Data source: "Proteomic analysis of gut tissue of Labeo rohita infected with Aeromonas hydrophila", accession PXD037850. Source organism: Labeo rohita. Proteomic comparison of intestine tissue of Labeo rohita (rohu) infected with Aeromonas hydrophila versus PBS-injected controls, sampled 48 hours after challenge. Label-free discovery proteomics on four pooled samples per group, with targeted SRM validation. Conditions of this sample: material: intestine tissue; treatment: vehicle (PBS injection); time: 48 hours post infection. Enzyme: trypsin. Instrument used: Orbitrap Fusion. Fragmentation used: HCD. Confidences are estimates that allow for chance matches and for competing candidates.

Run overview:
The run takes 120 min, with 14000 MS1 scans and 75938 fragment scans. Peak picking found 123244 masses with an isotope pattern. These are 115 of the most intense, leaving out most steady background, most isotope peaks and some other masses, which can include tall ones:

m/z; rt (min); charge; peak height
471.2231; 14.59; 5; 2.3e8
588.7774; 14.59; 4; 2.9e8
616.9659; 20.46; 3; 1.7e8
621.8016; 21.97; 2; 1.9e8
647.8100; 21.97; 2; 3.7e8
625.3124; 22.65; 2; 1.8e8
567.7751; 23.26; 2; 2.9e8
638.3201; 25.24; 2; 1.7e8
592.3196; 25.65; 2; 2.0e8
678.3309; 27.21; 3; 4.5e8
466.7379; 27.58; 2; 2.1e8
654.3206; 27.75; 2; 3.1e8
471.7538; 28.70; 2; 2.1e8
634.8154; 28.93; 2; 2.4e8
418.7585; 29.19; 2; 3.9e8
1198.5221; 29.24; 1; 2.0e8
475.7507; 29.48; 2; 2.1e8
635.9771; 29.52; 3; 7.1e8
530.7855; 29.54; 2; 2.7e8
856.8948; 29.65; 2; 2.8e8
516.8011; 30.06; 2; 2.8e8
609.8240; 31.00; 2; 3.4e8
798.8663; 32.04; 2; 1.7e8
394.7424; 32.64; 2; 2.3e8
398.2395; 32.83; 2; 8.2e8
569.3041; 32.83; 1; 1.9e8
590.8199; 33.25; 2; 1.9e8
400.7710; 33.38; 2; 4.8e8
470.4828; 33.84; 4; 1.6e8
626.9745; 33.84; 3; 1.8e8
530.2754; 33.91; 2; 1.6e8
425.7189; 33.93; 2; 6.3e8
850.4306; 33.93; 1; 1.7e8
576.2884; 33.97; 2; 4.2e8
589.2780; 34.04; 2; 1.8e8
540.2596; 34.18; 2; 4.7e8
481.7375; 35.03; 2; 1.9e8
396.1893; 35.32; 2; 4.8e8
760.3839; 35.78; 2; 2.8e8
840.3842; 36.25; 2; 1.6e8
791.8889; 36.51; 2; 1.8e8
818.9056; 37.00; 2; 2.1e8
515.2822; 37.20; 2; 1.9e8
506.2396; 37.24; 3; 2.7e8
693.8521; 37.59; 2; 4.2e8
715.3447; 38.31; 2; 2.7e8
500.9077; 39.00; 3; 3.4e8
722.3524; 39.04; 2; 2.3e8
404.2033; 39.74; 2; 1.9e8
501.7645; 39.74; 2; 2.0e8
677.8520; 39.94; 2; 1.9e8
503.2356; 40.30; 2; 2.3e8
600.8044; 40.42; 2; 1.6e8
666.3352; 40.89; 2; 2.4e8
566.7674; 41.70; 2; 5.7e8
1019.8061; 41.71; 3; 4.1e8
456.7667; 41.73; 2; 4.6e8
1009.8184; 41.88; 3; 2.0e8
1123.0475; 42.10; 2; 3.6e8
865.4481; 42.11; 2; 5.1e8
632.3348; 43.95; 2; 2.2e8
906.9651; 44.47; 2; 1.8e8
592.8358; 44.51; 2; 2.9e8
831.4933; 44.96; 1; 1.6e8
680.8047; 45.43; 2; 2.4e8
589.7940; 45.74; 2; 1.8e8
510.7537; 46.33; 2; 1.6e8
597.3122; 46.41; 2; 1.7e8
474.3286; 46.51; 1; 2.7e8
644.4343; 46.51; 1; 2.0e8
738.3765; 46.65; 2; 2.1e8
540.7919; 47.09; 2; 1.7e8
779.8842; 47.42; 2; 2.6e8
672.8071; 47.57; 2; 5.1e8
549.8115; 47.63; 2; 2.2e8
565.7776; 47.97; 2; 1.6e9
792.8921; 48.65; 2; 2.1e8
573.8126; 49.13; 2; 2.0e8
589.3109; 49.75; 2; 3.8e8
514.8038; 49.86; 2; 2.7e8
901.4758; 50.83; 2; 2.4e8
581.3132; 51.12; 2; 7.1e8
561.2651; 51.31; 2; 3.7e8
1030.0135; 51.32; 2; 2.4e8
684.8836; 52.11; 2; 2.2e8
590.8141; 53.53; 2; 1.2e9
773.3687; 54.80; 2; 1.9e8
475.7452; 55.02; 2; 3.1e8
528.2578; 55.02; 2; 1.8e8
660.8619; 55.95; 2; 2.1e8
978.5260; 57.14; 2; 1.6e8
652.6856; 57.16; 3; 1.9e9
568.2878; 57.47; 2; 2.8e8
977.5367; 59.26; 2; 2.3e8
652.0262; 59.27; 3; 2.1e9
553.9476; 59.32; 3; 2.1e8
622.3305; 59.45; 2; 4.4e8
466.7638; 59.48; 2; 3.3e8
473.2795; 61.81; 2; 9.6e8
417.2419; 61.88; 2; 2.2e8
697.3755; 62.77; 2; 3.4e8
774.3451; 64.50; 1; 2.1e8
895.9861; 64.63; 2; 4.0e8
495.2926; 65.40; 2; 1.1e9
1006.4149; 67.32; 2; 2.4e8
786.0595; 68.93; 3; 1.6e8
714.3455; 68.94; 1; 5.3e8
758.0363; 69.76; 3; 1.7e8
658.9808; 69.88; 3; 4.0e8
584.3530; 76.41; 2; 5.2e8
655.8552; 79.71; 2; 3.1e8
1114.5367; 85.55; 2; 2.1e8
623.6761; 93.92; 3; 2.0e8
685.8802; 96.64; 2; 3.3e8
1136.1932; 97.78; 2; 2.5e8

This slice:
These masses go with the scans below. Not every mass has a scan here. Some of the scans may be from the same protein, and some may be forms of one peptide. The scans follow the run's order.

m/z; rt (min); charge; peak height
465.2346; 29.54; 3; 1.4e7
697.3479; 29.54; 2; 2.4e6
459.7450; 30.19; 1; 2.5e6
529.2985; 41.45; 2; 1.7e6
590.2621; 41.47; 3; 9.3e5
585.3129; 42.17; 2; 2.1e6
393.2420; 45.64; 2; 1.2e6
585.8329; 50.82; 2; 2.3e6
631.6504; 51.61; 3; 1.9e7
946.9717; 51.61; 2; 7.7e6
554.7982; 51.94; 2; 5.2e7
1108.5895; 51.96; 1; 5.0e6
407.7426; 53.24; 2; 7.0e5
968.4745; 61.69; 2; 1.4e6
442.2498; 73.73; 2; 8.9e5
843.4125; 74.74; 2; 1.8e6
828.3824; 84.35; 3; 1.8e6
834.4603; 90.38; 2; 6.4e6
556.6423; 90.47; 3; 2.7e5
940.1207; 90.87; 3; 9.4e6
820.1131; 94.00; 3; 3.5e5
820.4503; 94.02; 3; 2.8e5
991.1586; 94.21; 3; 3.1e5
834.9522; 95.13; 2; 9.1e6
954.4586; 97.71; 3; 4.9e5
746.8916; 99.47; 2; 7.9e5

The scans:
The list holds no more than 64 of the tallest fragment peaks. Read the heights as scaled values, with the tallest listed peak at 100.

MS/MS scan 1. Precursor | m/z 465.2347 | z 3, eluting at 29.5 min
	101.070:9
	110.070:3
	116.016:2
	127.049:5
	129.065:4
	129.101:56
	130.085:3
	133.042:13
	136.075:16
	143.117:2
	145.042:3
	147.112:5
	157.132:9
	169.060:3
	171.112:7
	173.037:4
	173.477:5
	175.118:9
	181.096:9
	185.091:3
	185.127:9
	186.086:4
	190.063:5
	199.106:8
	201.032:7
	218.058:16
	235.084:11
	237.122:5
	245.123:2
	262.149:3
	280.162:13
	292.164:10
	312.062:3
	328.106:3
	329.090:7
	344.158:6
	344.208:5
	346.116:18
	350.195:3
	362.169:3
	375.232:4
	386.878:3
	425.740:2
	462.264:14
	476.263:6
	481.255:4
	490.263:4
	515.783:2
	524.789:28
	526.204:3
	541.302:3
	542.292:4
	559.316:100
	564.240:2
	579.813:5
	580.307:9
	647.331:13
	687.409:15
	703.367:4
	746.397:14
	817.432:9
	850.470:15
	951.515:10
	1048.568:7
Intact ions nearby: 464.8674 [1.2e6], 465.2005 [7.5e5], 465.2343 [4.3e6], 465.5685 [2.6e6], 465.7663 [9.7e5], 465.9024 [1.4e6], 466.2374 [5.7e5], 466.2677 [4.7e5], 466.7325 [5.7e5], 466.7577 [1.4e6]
Call: C[+57.0215]GQPTYKPSISR [0.99]
Peak identities:
y1	175.118
y2	262.149
y3	375.232
y4	462.264
y5	559.316
y5++	280.162
y6	687.409
y6++	344.208
y7	850.470
y7++	425.740
y8	951.515
y8++	476.263
y9	1048.568
y9++	524.789
y9+++	350.195
b2	218.058
b3	346.116
y2-NH3	245.123
y5-H2O	541.302
y5-NH3	542.292
y9-H2O++	515.783
y10-H2O++	579.813
y10-NH3++	580.307
b3-H2O	328.106
b3-NH3	329.090
b5-H2O	526.204
a1	133.042
a2	190.063
PT-CO internal	171.112
PT-H2O internal	181.096
PS internal	185.091
GQ internal	186.086
PT internal	199.106
YK internal	292.164
PTY-H2O internal	344.158
PTY internal	362.169
PTYK internal	490.263
imm Q	101.070
imm Y	136.075

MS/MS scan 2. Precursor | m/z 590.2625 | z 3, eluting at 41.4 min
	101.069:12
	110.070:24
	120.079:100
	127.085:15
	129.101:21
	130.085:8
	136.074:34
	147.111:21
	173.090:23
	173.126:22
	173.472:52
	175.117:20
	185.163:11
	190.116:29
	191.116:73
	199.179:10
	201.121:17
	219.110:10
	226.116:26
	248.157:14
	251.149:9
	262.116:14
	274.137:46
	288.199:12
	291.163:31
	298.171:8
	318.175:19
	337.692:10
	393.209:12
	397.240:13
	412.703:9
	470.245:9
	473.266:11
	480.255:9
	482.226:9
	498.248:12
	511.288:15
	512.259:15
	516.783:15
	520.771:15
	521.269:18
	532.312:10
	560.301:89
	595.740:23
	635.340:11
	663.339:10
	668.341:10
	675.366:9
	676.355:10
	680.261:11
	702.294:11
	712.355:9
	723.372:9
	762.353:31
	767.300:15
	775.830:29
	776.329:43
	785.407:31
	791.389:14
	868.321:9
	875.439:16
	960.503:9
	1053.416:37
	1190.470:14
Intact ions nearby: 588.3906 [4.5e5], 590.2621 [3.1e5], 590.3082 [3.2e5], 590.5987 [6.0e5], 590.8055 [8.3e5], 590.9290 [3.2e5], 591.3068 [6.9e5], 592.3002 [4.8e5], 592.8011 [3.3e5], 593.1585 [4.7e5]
Call: AFFNVHGQTSC[+57.0215]DTER [0.99]
Peak identities:
y1	175.117
y5	680.261
y9	1053.416
y10	1190.470
y10++	595.740
y12++	702.294
y13++	775.830
b2	219.110
a2	191.116
imm Q	101.069
imm H	110.070
imm F	120.079
y13++ isotope	776.329

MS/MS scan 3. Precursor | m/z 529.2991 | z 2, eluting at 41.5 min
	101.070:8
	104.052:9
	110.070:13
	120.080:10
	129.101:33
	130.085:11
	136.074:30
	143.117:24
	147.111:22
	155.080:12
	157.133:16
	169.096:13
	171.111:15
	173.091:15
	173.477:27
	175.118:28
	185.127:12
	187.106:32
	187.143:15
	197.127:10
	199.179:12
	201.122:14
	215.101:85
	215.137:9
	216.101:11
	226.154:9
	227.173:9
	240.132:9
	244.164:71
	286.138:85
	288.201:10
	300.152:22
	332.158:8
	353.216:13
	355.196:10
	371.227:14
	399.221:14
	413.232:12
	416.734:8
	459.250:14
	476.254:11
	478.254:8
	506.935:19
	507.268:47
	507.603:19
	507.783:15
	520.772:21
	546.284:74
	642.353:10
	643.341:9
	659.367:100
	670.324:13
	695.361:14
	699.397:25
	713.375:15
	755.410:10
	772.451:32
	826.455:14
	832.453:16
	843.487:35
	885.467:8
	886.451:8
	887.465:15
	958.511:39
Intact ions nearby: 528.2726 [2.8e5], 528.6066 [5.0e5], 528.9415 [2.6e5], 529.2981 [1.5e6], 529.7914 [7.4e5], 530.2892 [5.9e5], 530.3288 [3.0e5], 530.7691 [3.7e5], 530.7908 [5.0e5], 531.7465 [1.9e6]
Call: VDALLSSQPK [0.99]
Peak identities:
y1	147.111
y2	244.164
y4	459.250
y5	546.284
y6	659.367
y7	772.451
y8	843.487
y9	958.511
b2	215.101
b3	286.138
b4	399.221
y1-H2O	129.101
y1-NH3	130.085
y2-H2O	226.154
y3-NH3	355.196
y8-NH3	826.455
a2	187.106
a4	371.227
AL-CO internal	157.133
AL internal	185.127
LL-CO internal	199.179
LS internal	201.122
LL internal	227.173
DAL internal	300.152
imm Q	101.070

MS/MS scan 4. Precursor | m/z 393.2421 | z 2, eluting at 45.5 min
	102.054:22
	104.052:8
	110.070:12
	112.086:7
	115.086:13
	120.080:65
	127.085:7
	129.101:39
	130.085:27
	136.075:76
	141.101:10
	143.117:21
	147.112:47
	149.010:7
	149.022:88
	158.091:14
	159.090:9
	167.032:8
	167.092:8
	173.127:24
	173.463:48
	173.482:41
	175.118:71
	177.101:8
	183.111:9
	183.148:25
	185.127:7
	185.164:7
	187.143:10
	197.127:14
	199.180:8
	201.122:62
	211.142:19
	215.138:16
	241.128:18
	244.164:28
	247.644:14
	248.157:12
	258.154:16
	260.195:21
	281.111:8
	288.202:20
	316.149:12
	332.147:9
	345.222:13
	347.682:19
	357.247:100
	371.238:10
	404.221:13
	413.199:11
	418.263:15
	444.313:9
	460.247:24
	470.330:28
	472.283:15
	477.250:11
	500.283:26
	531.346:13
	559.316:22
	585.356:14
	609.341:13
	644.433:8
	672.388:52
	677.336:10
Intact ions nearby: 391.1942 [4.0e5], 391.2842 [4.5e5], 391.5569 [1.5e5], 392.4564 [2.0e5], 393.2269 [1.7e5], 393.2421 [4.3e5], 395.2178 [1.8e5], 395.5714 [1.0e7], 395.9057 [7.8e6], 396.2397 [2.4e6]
Call: LSDLPLK [0.95]
Peak identities:
y1	147.112
y2	260.195
y3	357.247
y4	470.330
y5	585.356
y6	672.388
b2	201.122
b3	316.149
y1-H2O	129.101
y1-NH3	130.085
b2-H2O	183.111
a2	173.127
SDLP internal	413.199

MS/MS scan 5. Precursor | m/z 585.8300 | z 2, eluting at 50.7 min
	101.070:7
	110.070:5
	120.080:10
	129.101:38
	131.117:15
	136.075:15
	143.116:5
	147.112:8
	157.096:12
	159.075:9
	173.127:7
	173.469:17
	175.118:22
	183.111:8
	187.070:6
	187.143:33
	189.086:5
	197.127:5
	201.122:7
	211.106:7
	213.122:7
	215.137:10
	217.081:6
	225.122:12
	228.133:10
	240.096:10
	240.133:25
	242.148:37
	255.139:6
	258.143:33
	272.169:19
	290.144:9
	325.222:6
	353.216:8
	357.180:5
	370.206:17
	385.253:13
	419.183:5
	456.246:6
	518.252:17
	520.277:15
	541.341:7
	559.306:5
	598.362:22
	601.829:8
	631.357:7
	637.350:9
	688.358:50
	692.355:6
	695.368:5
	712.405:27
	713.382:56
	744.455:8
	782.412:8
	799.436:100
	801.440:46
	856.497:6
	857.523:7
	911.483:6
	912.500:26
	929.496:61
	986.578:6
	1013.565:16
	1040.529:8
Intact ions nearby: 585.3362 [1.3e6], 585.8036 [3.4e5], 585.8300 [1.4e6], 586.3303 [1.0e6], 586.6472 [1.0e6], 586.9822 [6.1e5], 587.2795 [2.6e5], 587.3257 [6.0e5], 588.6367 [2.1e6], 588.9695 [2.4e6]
Call: IQQLGIVEDR [0.99]
Peak identities:
y1	175.118
y2	290.144
y3	419.183
y4	518.252
y6	688.358
y7	801.440
y8	929.496
b2	242.148
b3	370.206
y8-H2O	911.483
y8-H2O++	456.246
y9-NH3	1040.529
y9-H2O++	520.277
b2-NH3	225.122
imm Q	101.070
Probable co-eluting peptide: GVTISNGGVLPR (2+), giving b2 157.096, b3 258.143, y2 272.169, y3 385.253, y5 541.341, y6 598.362, y7 712.405, y8 799.436, y10 1013.565

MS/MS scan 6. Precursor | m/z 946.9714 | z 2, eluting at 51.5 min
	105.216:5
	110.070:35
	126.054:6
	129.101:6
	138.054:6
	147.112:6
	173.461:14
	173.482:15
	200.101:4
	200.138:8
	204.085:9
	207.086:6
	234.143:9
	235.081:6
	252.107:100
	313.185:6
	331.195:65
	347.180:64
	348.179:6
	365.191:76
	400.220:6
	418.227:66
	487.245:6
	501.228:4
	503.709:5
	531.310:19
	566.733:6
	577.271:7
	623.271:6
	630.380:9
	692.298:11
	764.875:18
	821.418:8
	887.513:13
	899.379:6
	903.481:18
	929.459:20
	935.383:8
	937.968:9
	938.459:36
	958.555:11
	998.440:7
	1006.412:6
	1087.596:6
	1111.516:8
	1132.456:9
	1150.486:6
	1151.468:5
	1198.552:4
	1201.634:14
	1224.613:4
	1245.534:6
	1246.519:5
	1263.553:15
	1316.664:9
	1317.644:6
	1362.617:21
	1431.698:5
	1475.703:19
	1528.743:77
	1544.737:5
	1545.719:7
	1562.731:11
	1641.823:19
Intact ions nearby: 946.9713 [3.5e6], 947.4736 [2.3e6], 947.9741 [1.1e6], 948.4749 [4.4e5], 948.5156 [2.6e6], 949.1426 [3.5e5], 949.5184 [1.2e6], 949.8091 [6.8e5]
Call: HNLPDDNEAGSLVISPSK [0.99]
Peak identities:
y1	147.112
y2	234.143
y3	331.195
y4	418.227
y5	531.310
y6	630.380
y9	887.513
y10	958.555
y11	1087.596
y12	1201.634
y13	1316.664
y14	1431.698
y15	1528.743
y15++	764.875
y16	1641.823
y16++	821.418
b2	252.107
b3	365.191
b5	577.271
b6	692.298
b8	935.383
b9	1006.412
b9++	503.709
b11	1150.486
b12	1263.553
b13	1362.617
b14	1475.703
b15	1562.731
y1-H2O	129.101
y3-H2O	313.185
y4-H2O	400.220
b2-NH3	235.081
b3-H2O	347.180
b11-H2O	1132.456
b11-H2O++	566.733
b12-H2O	1245.534
b12-NH3	1246.519
b12-H2O++	623.271
b15-H2O	1544.737
b15-NH3	1545.719
precursor-H2O++	937.968
precursor-NH3++	938.459
imm H	110.070

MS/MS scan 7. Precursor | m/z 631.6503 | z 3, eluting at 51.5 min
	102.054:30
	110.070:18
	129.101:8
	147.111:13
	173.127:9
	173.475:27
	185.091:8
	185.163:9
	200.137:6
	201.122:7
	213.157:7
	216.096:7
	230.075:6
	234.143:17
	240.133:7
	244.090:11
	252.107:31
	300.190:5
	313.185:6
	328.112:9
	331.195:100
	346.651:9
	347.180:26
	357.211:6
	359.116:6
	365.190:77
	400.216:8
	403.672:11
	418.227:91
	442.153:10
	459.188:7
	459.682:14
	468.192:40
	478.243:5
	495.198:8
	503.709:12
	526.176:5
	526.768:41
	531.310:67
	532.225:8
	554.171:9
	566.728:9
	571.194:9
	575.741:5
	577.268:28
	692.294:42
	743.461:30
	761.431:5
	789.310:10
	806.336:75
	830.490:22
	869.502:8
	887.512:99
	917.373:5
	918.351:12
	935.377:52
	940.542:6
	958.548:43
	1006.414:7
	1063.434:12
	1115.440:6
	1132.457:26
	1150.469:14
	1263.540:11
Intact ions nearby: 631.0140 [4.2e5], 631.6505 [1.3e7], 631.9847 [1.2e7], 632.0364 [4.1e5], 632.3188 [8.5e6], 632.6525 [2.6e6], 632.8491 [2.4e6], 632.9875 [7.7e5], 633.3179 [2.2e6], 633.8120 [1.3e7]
Same neutral mass as scan 6, at another charge and at about the same time. Recurring here: that scan's b12, y1, y2, y3, y4, y5, y9 and y10.
Call: HNLPDDNEAGSLVISPSK [0.99]
Peak identities:
y1	147.111
y2	234.143
y3	331.195
y4	418.227
y5	531.310
y7	743.461
y8	830.490
y9	887.512
y10	958.548
b2	252.107
b3	365.190
b5	577.268
b6	692.294
b6++	346.651
b7	806.336
b7++	403.672
b8	935.377
b8++	468.192
b9	1006.414
b9++	503.709
b10	1063.434
b10++	532.225
b11	1150.469
b11++	575.741
b12	1263.540
y1-H2O	129.101
y3-H2O	313.185
y4-H2O	400.216
y9-H2O	869.502
y10-H2O	940.542
b3-H2O	347.180
b7-NH3	789.310
b8-H2O	917.373
b8-NH3	918.351
b8-H2O++	459.188
b8-NH3++	459.682
b9-NH3++	495.198
b11-H2O	1132.457
b11-H2O++	566.728
SL-CO internal	173.127
SP internal	185.091
LV-CO internal	185.163
SL internal	201.122
LV internal	213.157
AGS internal	216.096
DN internal	230.075
NE internal	244.090
SLV internal	300.190
PDD internal	328.112
GSLV internal	357.211
DNE internal	359.116
PDDN internal	442.153
PDDNE internal	571.194
imm E	102.054
imm H	110.070

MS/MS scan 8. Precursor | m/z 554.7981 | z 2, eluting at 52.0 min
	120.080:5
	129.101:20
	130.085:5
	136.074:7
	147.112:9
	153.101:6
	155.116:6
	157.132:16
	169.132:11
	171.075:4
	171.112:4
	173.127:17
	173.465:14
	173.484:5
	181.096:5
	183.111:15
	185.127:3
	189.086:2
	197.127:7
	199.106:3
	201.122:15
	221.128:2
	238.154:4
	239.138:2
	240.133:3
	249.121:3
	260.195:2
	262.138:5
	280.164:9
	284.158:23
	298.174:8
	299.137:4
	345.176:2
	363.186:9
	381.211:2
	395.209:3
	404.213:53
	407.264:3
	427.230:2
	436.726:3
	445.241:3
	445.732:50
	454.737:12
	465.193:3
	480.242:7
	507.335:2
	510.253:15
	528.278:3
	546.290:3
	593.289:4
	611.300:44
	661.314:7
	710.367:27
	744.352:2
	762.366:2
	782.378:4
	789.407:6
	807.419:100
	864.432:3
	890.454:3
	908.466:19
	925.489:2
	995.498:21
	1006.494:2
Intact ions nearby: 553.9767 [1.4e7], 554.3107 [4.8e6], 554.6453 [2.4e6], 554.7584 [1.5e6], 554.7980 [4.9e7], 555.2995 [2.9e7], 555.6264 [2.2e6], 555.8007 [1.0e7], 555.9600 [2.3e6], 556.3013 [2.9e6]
Call: LSTPVTFTDK [0.99]
Peak identities:
y1	147.112
y2	262.138
y3	363.186
y4	510.253
y5	611.300
y6	710.367
y7	807.419
y7++	404.213
y8	908.466
y8++	454.737
y9	995.498
b2	201.122
y1-H2O	129.101
y1-NH3	130.085
y3-H2O	345.176
y5-H2O	593.289
y7-H2O	789.407
y7-H2O++	395.209
y8-H2O	890.454
y8-H2O++	445.732
b2-H2O	183.111
b3-H2O	284.158
b4-H2O	381.211
a2	173.127
PV-CO internal	169.132
ST-H2O internal	171.075
TP-CO internal	171.112
TP-H2O internal	181.096
ST internal	189.086
PV internal	197.127
TP internal	199.106
TF-CO internal	221.128
TF internal	249.121
TPV-H2O internal	280.164
TPV internal	298.174
PVTF internal	445.241
TFTD internal	465.193
PVTFT internal	546.290
PVTFTD internal	661.314
imm F	120.080

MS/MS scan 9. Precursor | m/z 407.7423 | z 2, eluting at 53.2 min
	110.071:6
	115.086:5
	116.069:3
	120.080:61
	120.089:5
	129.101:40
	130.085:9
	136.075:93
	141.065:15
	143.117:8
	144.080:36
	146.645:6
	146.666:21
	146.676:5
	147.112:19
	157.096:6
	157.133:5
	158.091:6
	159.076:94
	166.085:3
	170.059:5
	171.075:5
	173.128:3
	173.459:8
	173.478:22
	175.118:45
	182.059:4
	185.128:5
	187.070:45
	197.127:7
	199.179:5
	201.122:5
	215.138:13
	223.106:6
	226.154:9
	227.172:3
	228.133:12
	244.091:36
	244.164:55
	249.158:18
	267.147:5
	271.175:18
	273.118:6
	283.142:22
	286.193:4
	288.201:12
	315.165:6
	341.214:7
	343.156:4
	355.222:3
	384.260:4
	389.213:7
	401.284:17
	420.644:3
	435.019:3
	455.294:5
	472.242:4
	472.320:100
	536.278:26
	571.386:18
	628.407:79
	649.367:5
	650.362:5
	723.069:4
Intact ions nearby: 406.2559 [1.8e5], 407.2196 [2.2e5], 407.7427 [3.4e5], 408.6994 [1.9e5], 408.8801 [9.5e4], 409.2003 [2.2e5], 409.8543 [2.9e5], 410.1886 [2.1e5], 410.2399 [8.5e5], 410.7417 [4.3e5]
Call: DAGVALLR [0.99]
Peak identities:
y1	175.118
y2	288.201
y3	401.284
y4	472.320
y5	571.386
y6	628.407
b2	187.070
b3	244.091
b4	343.156
y1-NH3	158.091
y2-NH3	271.175
y3-NH3	384.260
y4-NH3	455.294
a2	159.076
a4	315.165
GV-CO internal	129.101
GV internal	157.096
AL-CO internal	157.133
AL internal	185.128
LL-CO internal	199.179
LL internal	227.172
AGV internal	228.133
GVAL internal	341.214

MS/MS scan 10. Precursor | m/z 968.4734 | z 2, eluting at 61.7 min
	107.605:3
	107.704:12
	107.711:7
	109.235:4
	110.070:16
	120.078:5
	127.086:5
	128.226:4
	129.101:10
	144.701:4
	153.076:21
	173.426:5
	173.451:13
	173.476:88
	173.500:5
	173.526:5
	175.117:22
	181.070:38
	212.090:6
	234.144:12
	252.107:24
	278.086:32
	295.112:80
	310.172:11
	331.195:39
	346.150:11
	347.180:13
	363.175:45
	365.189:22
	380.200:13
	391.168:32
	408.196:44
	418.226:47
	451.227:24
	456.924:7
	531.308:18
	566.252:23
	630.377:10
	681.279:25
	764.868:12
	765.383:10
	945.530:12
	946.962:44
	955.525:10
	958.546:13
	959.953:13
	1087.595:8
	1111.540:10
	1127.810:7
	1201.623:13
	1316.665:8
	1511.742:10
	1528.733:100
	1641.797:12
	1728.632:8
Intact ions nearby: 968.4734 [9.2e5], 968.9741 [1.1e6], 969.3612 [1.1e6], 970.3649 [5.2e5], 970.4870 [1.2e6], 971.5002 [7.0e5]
Against scan 7, this peptide measures about 43.00 Da heavier. The peaks in common include scan 7's y2, y3, y4, y5 and y10. Moved by the same mass: scan 7's b2 to 295.112, b3 to 408.196.
Call: [+43.0058]-HNLPDDNEAGSLVISPSK [0.90]
Peak identities:
y2	234.144
y3	331.195
y4	418.226
y5	531.308
y6	630.377
y10	958.546
y11	1087.595
y12	1201.623
y13	1316.665
y15	1528.733
y15++	764.868
b1	181.070
b2	295.112
b3	408.196
y1-H2O	129.101
b2-NH3	278.086
b3-NH3	391.168
a1	153.076
a3	380.200
precursor-NH3++	959.953
imm H	110.070

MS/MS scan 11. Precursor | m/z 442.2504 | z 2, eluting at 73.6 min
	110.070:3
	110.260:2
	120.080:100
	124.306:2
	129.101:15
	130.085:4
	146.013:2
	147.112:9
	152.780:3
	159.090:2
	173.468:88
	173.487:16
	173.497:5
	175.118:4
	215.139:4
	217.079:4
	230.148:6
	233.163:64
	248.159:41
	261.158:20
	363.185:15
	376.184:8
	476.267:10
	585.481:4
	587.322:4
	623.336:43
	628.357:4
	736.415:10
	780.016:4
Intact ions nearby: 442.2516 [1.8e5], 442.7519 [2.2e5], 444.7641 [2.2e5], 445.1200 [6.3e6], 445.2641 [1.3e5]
Call: FLFLDTK [0.99]
Peak identities:
y1	147.112
y2	248.159
y3	363.185
y4	476.267
y5	623.336
y6	736.415
b2	261.158
y1-H2O	129.101
y1-NH3	130.085
y2-H2O	230.148
a2	233.163
DT internal	217.079
FLD internal	376.184
imm F	120.080

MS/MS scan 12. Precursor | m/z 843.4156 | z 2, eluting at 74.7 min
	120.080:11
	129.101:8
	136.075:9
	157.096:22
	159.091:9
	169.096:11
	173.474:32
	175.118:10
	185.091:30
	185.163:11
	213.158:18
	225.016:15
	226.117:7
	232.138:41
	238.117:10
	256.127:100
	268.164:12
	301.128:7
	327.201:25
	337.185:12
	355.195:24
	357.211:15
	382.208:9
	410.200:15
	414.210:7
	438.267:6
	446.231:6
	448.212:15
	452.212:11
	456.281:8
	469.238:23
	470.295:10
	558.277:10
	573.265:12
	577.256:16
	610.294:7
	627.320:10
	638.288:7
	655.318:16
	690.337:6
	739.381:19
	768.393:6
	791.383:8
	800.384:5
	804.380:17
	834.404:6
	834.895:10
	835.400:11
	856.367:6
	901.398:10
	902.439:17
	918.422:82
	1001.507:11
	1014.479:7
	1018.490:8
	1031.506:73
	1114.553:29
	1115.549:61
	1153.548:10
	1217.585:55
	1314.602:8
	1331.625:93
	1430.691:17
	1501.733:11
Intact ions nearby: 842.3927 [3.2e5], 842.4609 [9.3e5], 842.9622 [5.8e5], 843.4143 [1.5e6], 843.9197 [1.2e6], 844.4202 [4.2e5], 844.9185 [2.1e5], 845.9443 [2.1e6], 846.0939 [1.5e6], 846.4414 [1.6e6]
Call: SPAVNWINNLETDGR [0.99]
Peak identities:
y1	175.118
y2	232.138
y4	448.212
y5	577.256
y6	690.337
y7	804.380
y8	918.422
y9	1031.506
y10	1217.585
y11	1331.625
y12	1430.691
y13	1501.733
b2	185.091
b3	256.127
b4	355.195
b5	469.238
b6	655.318
b7	768.393
y8-NH3	901.398
y9-NH3	1014.479
y11-NH3	1314.602
y14-NH3++	791.383
b3-H2O	238.117
b4-H2O	337.185
b5-NH3	452.212
b6-NH3	638.288
a2	157.096
a4	327.201
a6	627.320
precursor-H2O++	834.404
precursor-NH3++	834.895
PA internal	169.096
PAV internal	268.164
NW internal	301.128
PAVN internal	382.208
NWI internal	414.210
imm W	159.091
precursor-NH3++ isotope	835.400

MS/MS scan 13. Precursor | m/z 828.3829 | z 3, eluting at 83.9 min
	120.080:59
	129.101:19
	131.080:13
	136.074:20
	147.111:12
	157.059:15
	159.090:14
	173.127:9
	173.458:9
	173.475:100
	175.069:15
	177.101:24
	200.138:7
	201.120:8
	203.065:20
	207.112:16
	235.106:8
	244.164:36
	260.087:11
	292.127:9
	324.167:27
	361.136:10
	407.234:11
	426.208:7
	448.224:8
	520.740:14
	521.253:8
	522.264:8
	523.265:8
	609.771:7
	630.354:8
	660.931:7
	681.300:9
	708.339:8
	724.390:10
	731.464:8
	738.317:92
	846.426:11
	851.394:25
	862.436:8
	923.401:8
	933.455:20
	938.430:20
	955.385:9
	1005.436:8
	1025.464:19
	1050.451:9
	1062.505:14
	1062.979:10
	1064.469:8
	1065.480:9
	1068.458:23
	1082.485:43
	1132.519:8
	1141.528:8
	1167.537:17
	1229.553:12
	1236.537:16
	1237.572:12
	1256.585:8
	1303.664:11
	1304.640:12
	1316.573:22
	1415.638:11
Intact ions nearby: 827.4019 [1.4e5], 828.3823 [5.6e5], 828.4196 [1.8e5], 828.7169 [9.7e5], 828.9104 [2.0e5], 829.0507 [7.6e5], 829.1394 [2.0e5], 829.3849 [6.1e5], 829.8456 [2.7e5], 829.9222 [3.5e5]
Call: SDGTWDVHGIVSFGSSLGC[+57.0215]NYPK [0.99]
Peak identities:
y1	147.111
y2	244.164
y3	407.234
y5	681.300
y6	738.317
y7	851.394
y7++	426.208
y8	938.430
y9	1025.464
y10	1082.485
y11	1229.553
y12	1316.573
y13	1415.638
y13++	708.339
b2	203.065
b3	260.087
b4	361.136
b9	955.385
b10	1068.458
b11	1167.537
y1-H2O	129.101
y10-H2O	1064.469
y10-NH3	1065.480
y21-NH3++	1132.519
b10-H2O	1050.451
b12-H2O	1236.537
a2	175.069
SL-CO internal	173.127
SL internal	201.120
SF-CO internal	207.112
SF internal	235.106
SFG internal	292.127
imm F	120.080
imm Y	136.074
imm W	159.090

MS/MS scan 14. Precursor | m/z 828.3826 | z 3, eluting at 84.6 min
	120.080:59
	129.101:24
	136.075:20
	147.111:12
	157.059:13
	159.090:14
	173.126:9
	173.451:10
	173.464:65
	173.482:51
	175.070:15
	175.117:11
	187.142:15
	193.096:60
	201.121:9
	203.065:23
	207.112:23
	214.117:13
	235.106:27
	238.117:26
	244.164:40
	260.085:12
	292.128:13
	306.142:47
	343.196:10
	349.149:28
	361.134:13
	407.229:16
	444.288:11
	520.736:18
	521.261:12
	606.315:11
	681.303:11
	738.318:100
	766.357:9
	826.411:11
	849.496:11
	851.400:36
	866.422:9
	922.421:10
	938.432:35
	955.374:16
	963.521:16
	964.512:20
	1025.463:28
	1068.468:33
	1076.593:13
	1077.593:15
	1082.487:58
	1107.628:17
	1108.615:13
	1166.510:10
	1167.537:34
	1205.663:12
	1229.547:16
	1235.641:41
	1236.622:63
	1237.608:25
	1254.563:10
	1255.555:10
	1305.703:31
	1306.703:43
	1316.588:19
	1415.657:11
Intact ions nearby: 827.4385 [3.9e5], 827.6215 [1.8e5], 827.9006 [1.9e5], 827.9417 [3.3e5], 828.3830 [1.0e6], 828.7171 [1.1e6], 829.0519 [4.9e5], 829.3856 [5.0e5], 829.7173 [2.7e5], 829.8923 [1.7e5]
The same precursor as scan 13. Shared peaks include scan 13's y6, y7, y8, y9, y10, y11, y12 and y13.
Call: SDGTWDVHGIVSFGSSLGC[+57.0215]NYPK [0.99]
Peak identities:
y1	147.111
y2	244.164
y3	407.229
y4	521.261
y5	681.303
y6	738.318
y7	851.400
y8	938.432
y9	1025.463
y10	1082.487
y11	1229.547
y12	1316.588
y13	1415.657
b2	203.065
b3	260.085
b4	361.134
b9	955.374
b10	1068.468
b11	1167.537
b12	1254.563
y1-H2O	129.101
a2	175.070
SL-CO internal	173.126
SL internal	201.121
SF-CO internal	207.112
SF internal	235.106
SFG internal	292.128
imm F	120.080
imm Y	136.075
imm W	159.090

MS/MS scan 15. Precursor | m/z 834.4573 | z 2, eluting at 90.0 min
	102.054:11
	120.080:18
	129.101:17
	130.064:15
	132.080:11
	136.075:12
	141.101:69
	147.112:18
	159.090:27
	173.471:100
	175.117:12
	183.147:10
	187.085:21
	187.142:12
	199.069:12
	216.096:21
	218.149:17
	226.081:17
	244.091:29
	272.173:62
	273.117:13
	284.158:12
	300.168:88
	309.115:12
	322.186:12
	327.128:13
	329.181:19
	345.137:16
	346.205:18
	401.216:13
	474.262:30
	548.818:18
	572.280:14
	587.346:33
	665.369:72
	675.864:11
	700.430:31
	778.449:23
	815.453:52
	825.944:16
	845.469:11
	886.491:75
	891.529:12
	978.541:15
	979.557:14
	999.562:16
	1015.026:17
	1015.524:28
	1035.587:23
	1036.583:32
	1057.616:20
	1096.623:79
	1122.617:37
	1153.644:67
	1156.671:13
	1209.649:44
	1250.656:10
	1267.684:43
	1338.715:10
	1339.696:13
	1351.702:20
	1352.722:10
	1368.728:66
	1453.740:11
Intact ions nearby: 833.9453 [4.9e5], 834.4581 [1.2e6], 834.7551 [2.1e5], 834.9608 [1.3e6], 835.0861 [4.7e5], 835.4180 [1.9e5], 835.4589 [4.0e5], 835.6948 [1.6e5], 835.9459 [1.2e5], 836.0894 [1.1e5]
Call: LWTNGPIADILQQAK [0.99]
Peak identities:
y1	147.112
y2	218.149
y3	346.205
y4	474.262
y5	587.346
y6	700.430
y7	815.453
y8	886.491
y9	999.562
y10	1096.623
y10++	548.818
y11	1153.644
y12	1267.684
y13	1368.728
b2	300.168
b3	401.216
b5	572.280
y1-H2O	129.101
y3-NH3	329.181
y12-NH3	1250.656
y13-NH3	1351.702
y13-H2O++	675.864
a2	272.173
precursor-NH3++	825.944
TN internal	216.096
TNG internal	273.117
imm W	159.090

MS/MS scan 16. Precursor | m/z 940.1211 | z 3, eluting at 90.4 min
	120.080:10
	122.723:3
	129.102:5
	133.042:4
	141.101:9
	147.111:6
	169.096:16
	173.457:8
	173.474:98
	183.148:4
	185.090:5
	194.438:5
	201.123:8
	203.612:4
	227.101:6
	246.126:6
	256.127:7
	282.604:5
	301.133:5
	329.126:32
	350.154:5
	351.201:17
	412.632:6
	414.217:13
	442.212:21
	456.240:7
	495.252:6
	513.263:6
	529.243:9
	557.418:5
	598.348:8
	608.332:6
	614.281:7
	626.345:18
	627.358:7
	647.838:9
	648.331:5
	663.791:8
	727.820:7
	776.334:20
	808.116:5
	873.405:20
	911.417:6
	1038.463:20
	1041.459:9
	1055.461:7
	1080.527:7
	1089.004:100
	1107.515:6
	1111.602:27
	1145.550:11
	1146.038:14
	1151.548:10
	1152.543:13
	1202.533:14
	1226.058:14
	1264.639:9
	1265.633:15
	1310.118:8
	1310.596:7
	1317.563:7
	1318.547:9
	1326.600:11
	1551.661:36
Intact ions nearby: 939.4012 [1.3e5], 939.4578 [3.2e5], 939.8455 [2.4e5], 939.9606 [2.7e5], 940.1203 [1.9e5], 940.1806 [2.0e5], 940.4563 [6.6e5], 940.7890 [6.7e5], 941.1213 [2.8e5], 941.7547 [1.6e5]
Call: ISPAC[+57.0215]LPASGSILPHDFGC[+57.0215]YVTGWGR [0.90]
Peak identities:
y9	1055.461
y10	1202.533
y11	1317.563
y12++	727.820
y13	1551.661
y13++	776.334
y20++	1089.004
y21++	1145.550
y24+++	873.405
b2	201.123
b5	529.243
y9-NH3	1038.463
b4-H2O	351.201
SPA internal	256.127
PAC[+57.0215] internal	329.126
PAC[+57.0215]L internal	442.212
PASGSI internal	513.263
imm F	120.080
imm C(cam)	133.042

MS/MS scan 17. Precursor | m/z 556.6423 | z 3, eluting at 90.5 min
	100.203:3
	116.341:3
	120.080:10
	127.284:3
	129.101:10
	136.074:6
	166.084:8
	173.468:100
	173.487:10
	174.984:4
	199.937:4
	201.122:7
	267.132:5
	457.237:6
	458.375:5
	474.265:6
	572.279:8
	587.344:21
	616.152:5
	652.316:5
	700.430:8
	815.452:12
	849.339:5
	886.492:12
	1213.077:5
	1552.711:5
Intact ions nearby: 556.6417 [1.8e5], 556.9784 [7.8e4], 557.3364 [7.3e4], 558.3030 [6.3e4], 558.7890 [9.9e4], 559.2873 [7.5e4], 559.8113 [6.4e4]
Same neutral mass as scan 15, at another charge. Shared peaks include scan 15's b5, y4, y5, y6, y7 and y8.
Call: LWTNGPIADILQQAK [0.90]
Peak identities:
y4	474.265
y5	587.344
y6	700.430
y7	815.452
y8	886.492
b5	572.279
y1-H2O	129.101
y2-NH3	201.122
y4-NH3	457.237

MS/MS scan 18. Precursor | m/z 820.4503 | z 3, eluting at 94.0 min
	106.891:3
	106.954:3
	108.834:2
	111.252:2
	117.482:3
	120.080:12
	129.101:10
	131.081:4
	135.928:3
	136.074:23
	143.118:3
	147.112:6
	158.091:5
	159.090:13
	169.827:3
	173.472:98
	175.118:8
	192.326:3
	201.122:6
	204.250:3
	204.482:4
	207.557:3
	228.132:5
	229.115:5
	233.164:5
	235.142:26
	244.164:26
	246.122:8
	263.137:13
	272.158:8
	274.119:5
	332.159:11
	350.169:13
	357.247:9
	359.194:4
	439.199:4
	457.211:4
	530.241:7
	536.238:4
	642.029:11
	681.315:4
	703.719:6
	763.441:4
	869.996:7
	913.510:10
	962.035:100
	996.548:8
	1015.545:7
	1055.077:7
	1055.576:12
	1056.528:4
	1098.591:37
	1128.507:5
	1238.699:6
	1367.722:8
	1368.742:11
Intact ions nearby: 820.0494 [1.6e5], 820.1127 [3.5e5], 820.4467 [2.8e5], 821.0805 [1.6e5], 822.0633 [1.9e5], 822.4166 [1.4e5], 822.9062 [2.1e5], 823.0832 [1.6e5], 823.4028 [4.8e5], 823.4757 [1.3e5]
Call: YVSWPSNVQELLRPTFPGVIR picked at isotope +1 [0.90]
Peak identities:
y1	175.118
y13++	763.441
y15++	869.996
y16++	913.510
y17++	962.035
y18++	1055.077
y18+++	703.719
y19++	1098.591
b2	263.137
b3	350.169
y1-NH3	158.091
b3-H2O	332.159
a2	235.142
VQ internal	228.132
SW-CO internal	246.122
SW internal	274.119
imm F	120.080
imm Y	136.074
imm W	159.090
y18++ isotope	1055.576

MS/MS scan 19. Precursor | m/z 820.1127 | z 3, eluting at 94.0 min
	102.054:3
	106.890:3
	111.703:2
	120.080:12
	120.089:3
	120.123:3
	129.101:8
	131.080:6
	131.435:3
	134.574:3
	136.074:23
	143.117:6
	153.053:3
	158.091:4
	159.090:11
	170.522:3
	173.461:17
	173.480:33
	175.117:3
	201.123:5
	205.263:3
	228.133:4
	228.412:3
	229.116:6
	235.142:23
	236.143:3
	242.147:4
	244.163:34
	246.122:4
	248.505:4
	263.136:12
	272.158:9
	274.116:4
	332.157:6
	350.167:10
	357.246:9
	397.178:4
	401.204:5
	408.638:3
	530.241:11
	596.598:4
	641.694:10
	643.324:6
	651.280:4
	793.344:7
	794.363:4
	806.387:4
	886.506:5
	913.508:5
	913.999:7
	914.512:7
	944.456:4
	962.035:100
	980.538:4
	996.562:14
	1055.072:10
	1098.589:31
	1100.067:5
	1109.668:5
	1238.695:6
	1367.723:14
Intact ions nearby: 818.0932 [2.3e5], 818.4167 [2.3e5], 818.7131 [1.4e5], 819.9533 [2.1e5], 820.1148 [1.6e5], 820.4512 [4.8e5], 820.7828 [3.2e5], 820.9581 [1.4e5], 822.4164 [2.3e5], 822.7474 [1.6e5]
Call: YVSWPSNVQELLRPTFPGVIR [0.90]
Peak identities:
y1	175.117
y8	886.506
y16++	913.508
y17++	962.035
y18++	1055.072
y19++	1098.589
b2	263.136
b3	350.167
y1-NH3	158.091
b3-H2O	332.157
a2	235.142
VQ internal	228.133
SW-CO internal	246.122
SW internal	274.116
imm E	102.054
imm F	120.080
imm Y	136.074
imm W	159.090
a2 isotope	236.143

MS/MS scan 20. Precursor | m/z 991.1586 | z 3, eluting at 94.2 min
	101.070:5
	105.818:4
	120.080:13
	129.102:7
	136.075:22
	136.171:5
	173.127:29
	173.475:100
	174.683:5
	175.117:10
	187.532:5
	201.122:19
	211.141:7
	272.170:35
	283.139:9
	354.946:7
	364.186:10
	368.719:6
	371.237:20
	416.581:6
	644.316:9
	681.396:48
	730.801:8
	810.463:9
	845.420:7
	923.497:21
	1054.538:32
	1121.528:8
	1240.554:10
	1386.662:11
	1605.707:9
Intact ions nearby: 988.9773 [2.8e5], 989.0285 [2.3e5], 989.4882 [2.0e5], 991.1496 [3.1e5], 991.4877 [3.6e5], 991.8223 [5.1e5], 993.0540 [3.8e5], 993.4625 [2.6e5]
Call: TVYLGELNSDHDVVDFIMNQPNVVPR [0.90]
Peak identities:
y1	175.117
y2	272.170
y3	371.237
y6	681.396
y8	923.497
y9	1054.538
b2	201.122
b3	364.186
a2	173.127
imm Q	101.070
imm F	120.080
imm Y	136.075

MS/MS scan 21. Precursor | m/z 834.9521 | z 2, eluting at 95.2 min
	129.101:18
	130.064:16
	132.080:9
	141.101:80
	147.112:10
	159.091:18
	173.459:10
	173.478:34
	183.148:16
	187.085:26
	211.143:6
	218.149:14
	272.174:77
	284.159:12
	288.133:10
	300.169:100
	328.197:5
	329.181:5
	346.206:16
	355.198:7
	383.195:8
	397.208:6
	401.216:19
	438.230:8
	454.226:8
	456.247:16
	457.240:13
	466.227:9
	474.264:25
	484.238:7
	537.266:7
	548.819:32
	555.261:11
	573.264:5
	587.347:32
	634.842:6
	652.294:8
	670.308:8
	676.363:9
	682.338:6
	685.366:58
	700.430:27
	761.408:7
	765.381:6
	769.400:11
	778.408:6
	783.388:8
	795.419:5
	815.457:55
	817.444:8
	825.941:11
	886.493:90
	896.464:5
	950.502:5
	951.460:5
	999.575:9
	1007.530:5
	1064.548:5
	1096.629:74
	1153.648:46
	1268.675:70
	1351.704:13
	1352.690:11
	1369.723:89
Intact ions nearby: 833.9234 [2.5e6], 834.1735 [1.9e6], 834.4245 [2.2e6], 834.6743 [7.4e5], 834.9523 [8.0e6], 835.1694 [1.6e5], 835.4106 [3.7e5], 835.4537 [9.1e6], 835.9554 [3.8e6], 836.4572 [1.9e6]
Against scan 17, this peptide measures about 0.98 Da heavier. The peaks in common include scan 17's y4, y5, y6, y7 and y8. Shifted by that mass: that scan's b5 to 573.264.
Call: LWTN[+0.9840]GPIADILQQAK [0.99]
Peak identities:
y1	147.112
y2	218.149
y3	346.206
y4	474.264
y5	587.347
y6	700.430
y7	815.457
y8	886.493
y9	999.575
y10	1096.629
y10++	548.819
y11	1153.648
y12	1268.675
y12++	634.842
y13	1369.723
y13++	685.366
y14++	778.408
b2	300.169
b3	401.216
b5	573.264
b6	670.308
y1-H2O	129.101
y3-H2O	328.197
y3-NH3	329.181
y4-NH3	457.240
y13-H2O	1351.704
y13-NH3	1352.690
y13-H2O++	676.363
y14-H2O++	769.400
b7-H2O	765.381
b9-H2O	951.460
a2	272.174
precursor-H2O++	825.941
PI-CO internal	183.148
PI internal	211.143
WT internal	288.133
PIAD internal	397.208
imm W	159.091

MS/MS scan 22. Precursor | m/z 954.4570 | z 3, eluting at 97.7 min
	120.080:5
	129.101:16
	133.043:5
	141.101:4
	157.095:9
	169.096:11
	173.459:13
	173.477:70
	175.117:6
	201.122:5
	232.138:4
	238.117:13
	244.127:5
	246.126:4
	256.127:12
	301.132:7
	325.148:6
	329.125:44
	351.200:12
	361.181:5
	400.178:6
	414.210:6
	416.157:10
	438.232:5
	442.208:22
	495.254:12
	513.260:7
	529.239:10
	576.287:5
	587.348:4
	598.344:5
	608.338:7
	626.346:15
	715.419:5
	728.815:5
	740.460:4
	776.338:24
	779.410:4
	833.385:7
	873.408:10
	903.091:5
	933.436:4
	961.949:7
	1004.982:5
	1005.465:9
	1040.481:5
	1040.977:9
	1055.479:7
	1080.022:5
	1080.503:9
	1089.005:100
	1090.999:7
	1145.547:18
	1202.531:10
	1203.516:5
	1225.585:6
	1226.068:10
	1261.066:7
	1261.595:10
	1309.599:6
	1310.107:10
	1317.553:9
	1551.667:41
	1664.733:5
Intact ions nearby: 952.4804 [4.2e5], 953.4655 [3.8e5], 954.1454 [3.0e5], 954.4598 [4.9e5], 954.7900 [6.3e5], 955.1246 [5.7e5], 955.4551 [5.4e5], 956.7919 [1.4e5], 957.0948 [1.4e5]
Compared with scan 16, the neutral mass is about 43.01 Da heavier. Recurring here: scan 16's y9, y10, y11, y13, y13++, y20++, y21++ and y24+++. Shifted by that mass: scan 16's b2 to 244.127.
Call: [+43.0058]-ISPAC[+57.0215]LPASGSILPHDFGC[+57.0215]YVTGWGR [0.80]
Peak identities:
y1	175.117
y2	232.138
y5	576.287
y9	1055.479
y10	1202.531
y11	1317.553
y13	1551.667
y13++	776.338
y14	1664.733
y19++	1040.481
y20++	1089.005
y21++	1145.547
y23++	1261.066
y24++	1309.599
y24+++	873.408
b1	157.095
b2	244.127
y20-NH3++	1080.503
a1	129.101
PA-CO internal	141.101
PA internal	169.096
SI internal	201.122
SPA-H2O internal	238.117
SPA internal	256.127
PAC[+57.0215] internal	329.125
PASGS internal	400.178
SPAC[+57.0215] internal	416.157
PAC[+57.0215]L internal	442.208
PASGSI internal	513.260
imm F	120.080
imm C(cam)	133.043
y19++ isotope	1040.977
y24++ isotope	1310.107

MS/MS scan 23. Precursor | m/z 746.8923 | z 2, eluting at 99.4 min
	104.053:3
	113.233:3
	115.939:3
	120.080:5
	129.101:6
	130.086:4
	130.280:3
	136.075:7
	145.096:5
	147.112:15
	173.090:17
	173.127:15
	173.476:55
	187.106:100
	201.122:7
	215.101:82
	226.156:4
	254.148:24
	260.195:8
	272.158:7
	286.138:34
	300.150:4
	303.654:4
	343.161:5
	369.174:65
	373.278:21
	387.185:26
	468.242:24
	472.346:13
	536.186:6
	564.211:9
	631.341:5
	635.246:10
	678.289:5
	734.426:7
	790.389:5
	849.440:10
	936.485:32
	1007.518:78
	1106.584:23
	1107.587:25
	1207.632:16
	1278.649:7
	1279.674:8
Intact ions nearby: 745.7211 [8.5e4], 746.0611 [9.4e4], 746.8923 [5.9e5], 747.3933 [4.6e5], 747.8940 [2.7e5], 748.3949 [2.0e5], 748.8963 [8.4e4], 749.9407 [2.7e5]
Call: DVATVASDMMVLLK [0.99]
Peak identities:
y1	147.112
y2	260.195
y3	373.278
y4	472.346
y6	734.426
y8	936.485
y9	1007.518
y10	1106.584
y11	1207.632
b2	215.101
b3	286.138
b4	387.185
y1-H2O	129.101
y1-NH3	130.086
b4-H2O	369.174
b5-H2O	468.242
a2	187.106
AT-CO internal	145.096
AT internal	173.090
TV-CO internal	173.127
TV internal	201.122
VAT-H2O internal	254.148
VAT internal	272.158
imm M	104.053
y10 isotope	1107.587

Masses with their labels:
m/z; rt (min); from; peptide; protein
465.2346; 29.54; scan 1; C[+57.0215]GQPTYKPSISR; pancreatic elastase II (A0A498NSI9)
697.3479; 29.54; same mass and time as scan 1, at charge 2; C[+57.0215]GQPTYKPSISR; pancreatic elastase II (A0A498NSI9)
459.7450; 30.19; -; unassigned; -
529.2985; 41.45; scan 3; VDALLSSQPK; UDP-glucose ceramide glucosyltransferase-like 1 (A0A498NGH7)
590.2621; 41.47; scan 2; AFFNVHGQTSC[+57.0215]DTER; UDP-glucose ceramide glucosyltransferase-like 1 (A0A498NGH7)
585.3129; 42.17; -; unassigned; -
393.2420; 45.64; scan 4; LSDLPLK; UDP-glucose ceramide glucosyltransferase-like 1 (A0A498NGH7)
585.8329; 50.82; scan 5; IQQLGIVEDR; UDP-glucose ceramide glucosyltransferase-like 1 (A0A498NGH7)
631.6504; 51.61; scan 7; HNLPDDNEAGSLVISPSK; pancreatic elastase II (A0A498NSI9)
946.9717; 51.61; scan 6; HNLPDDNEAGSLVISPSK; pancreatic elastase II (A0A498NSI9)
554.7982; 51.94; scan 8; LSTPVTFTDK; pancreatic elastase II (A0A498NSI9)
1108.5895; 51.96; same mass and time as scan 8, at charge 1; LSTPVTFTDK; pancreatic elastase II (A0A498NSI9)
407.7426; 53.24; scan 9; DAGVALLR; UDP-glucose ceramide glucosyltransferase-like 1 (A0A498NGH7)
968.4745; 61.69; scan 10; [+43.0058]-HNLPDDNEAGSLVISPSK; pancreatic elastase II (A0A498NSI9)
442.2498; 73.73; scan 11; FLFLDTK; UDP-glucose ceramide glucosyltransferase-like 1 (A0A498NGH7)
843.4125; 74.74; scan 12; SPAVNWINNLETDGR; UDP-glucose ceramide glucosyltransferase-like 1 (A0A498NGH7)
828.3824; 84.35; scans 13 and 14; SDGTWDVHGIVSFGSSLGC[+57.0215]NYPK; pancreatic elastase II (A0A498NSI9)
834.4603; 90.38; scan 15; LWTNGPIADILQQAK; pancreatic elastase II (A0A498NSI9)
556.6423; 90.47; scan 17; LWTNGPIADILQQAK; pancreatic elastase II (A0A498NSI9)
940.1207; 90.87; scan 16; ISPAC[+57.0215]LPASGSILPHDFGC[+57.0215]YVTGWGR; pancreatic elastase II (A0A498NSI9)
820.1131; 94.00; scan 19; YVSWPSNVQELLRPTFPGVIR; UDP-glucose ceramide glucosyltransferase-like 1 (A0A498NGH7)
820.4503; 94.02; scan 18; YVSWPSNVQELLRPTFPGVIR picked at isotope +1; UDP-glucose ceramide glucosyltransferase-like 1 (A0A498NGH7)
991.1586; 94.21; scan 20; TVYLGELNSDHDVVDFIMNQPNVVPR; UDP-glucose ceramide glucosyltransferase-like 1 (A0A498NGH7)
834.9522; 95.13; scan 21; LWTN[+0.9840]GPIADILQQAK; pancreatic elastase II (A0A498NSI9)
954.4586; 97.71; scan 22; [+43.0058]-ISPAC[+57.0215]LPASGSILPHDFGC[+57.0215]YVTGWGR (uncertain); pancreatic elastase II (A0A498NSI9), if the peptide is right
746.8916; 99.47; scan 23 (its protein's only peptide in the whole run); DVATVASDMMVLLK; Carboxypeptidase (A0ABQ8MTX2) (rests on one peptide)

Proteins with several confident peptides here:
- Scans 1, 6, 7, 8, 10, 13, 14, 15, 16, 17 and 21: 6 peptides of pancreatic elastase II (ROHU_014834, A0A498NSI9). These scans cover residues 16-27, 86-103, 124-174 and 222-244 of its 1123 residues. Scan 22 may belong here too.
- Scans 2, 3, 4, 5, 9, 11, 12, 18, 19 and 20: 9 peptides of UDP-glucose ceramide glucosyltransferase-like 1 (ROHU_017340, A0A498NGH7). These scans cover residues 125-139, 432-467, 523-530, 646-671, 700-706, 902-911, 919-928 and 997-1003 of its 1618 residues.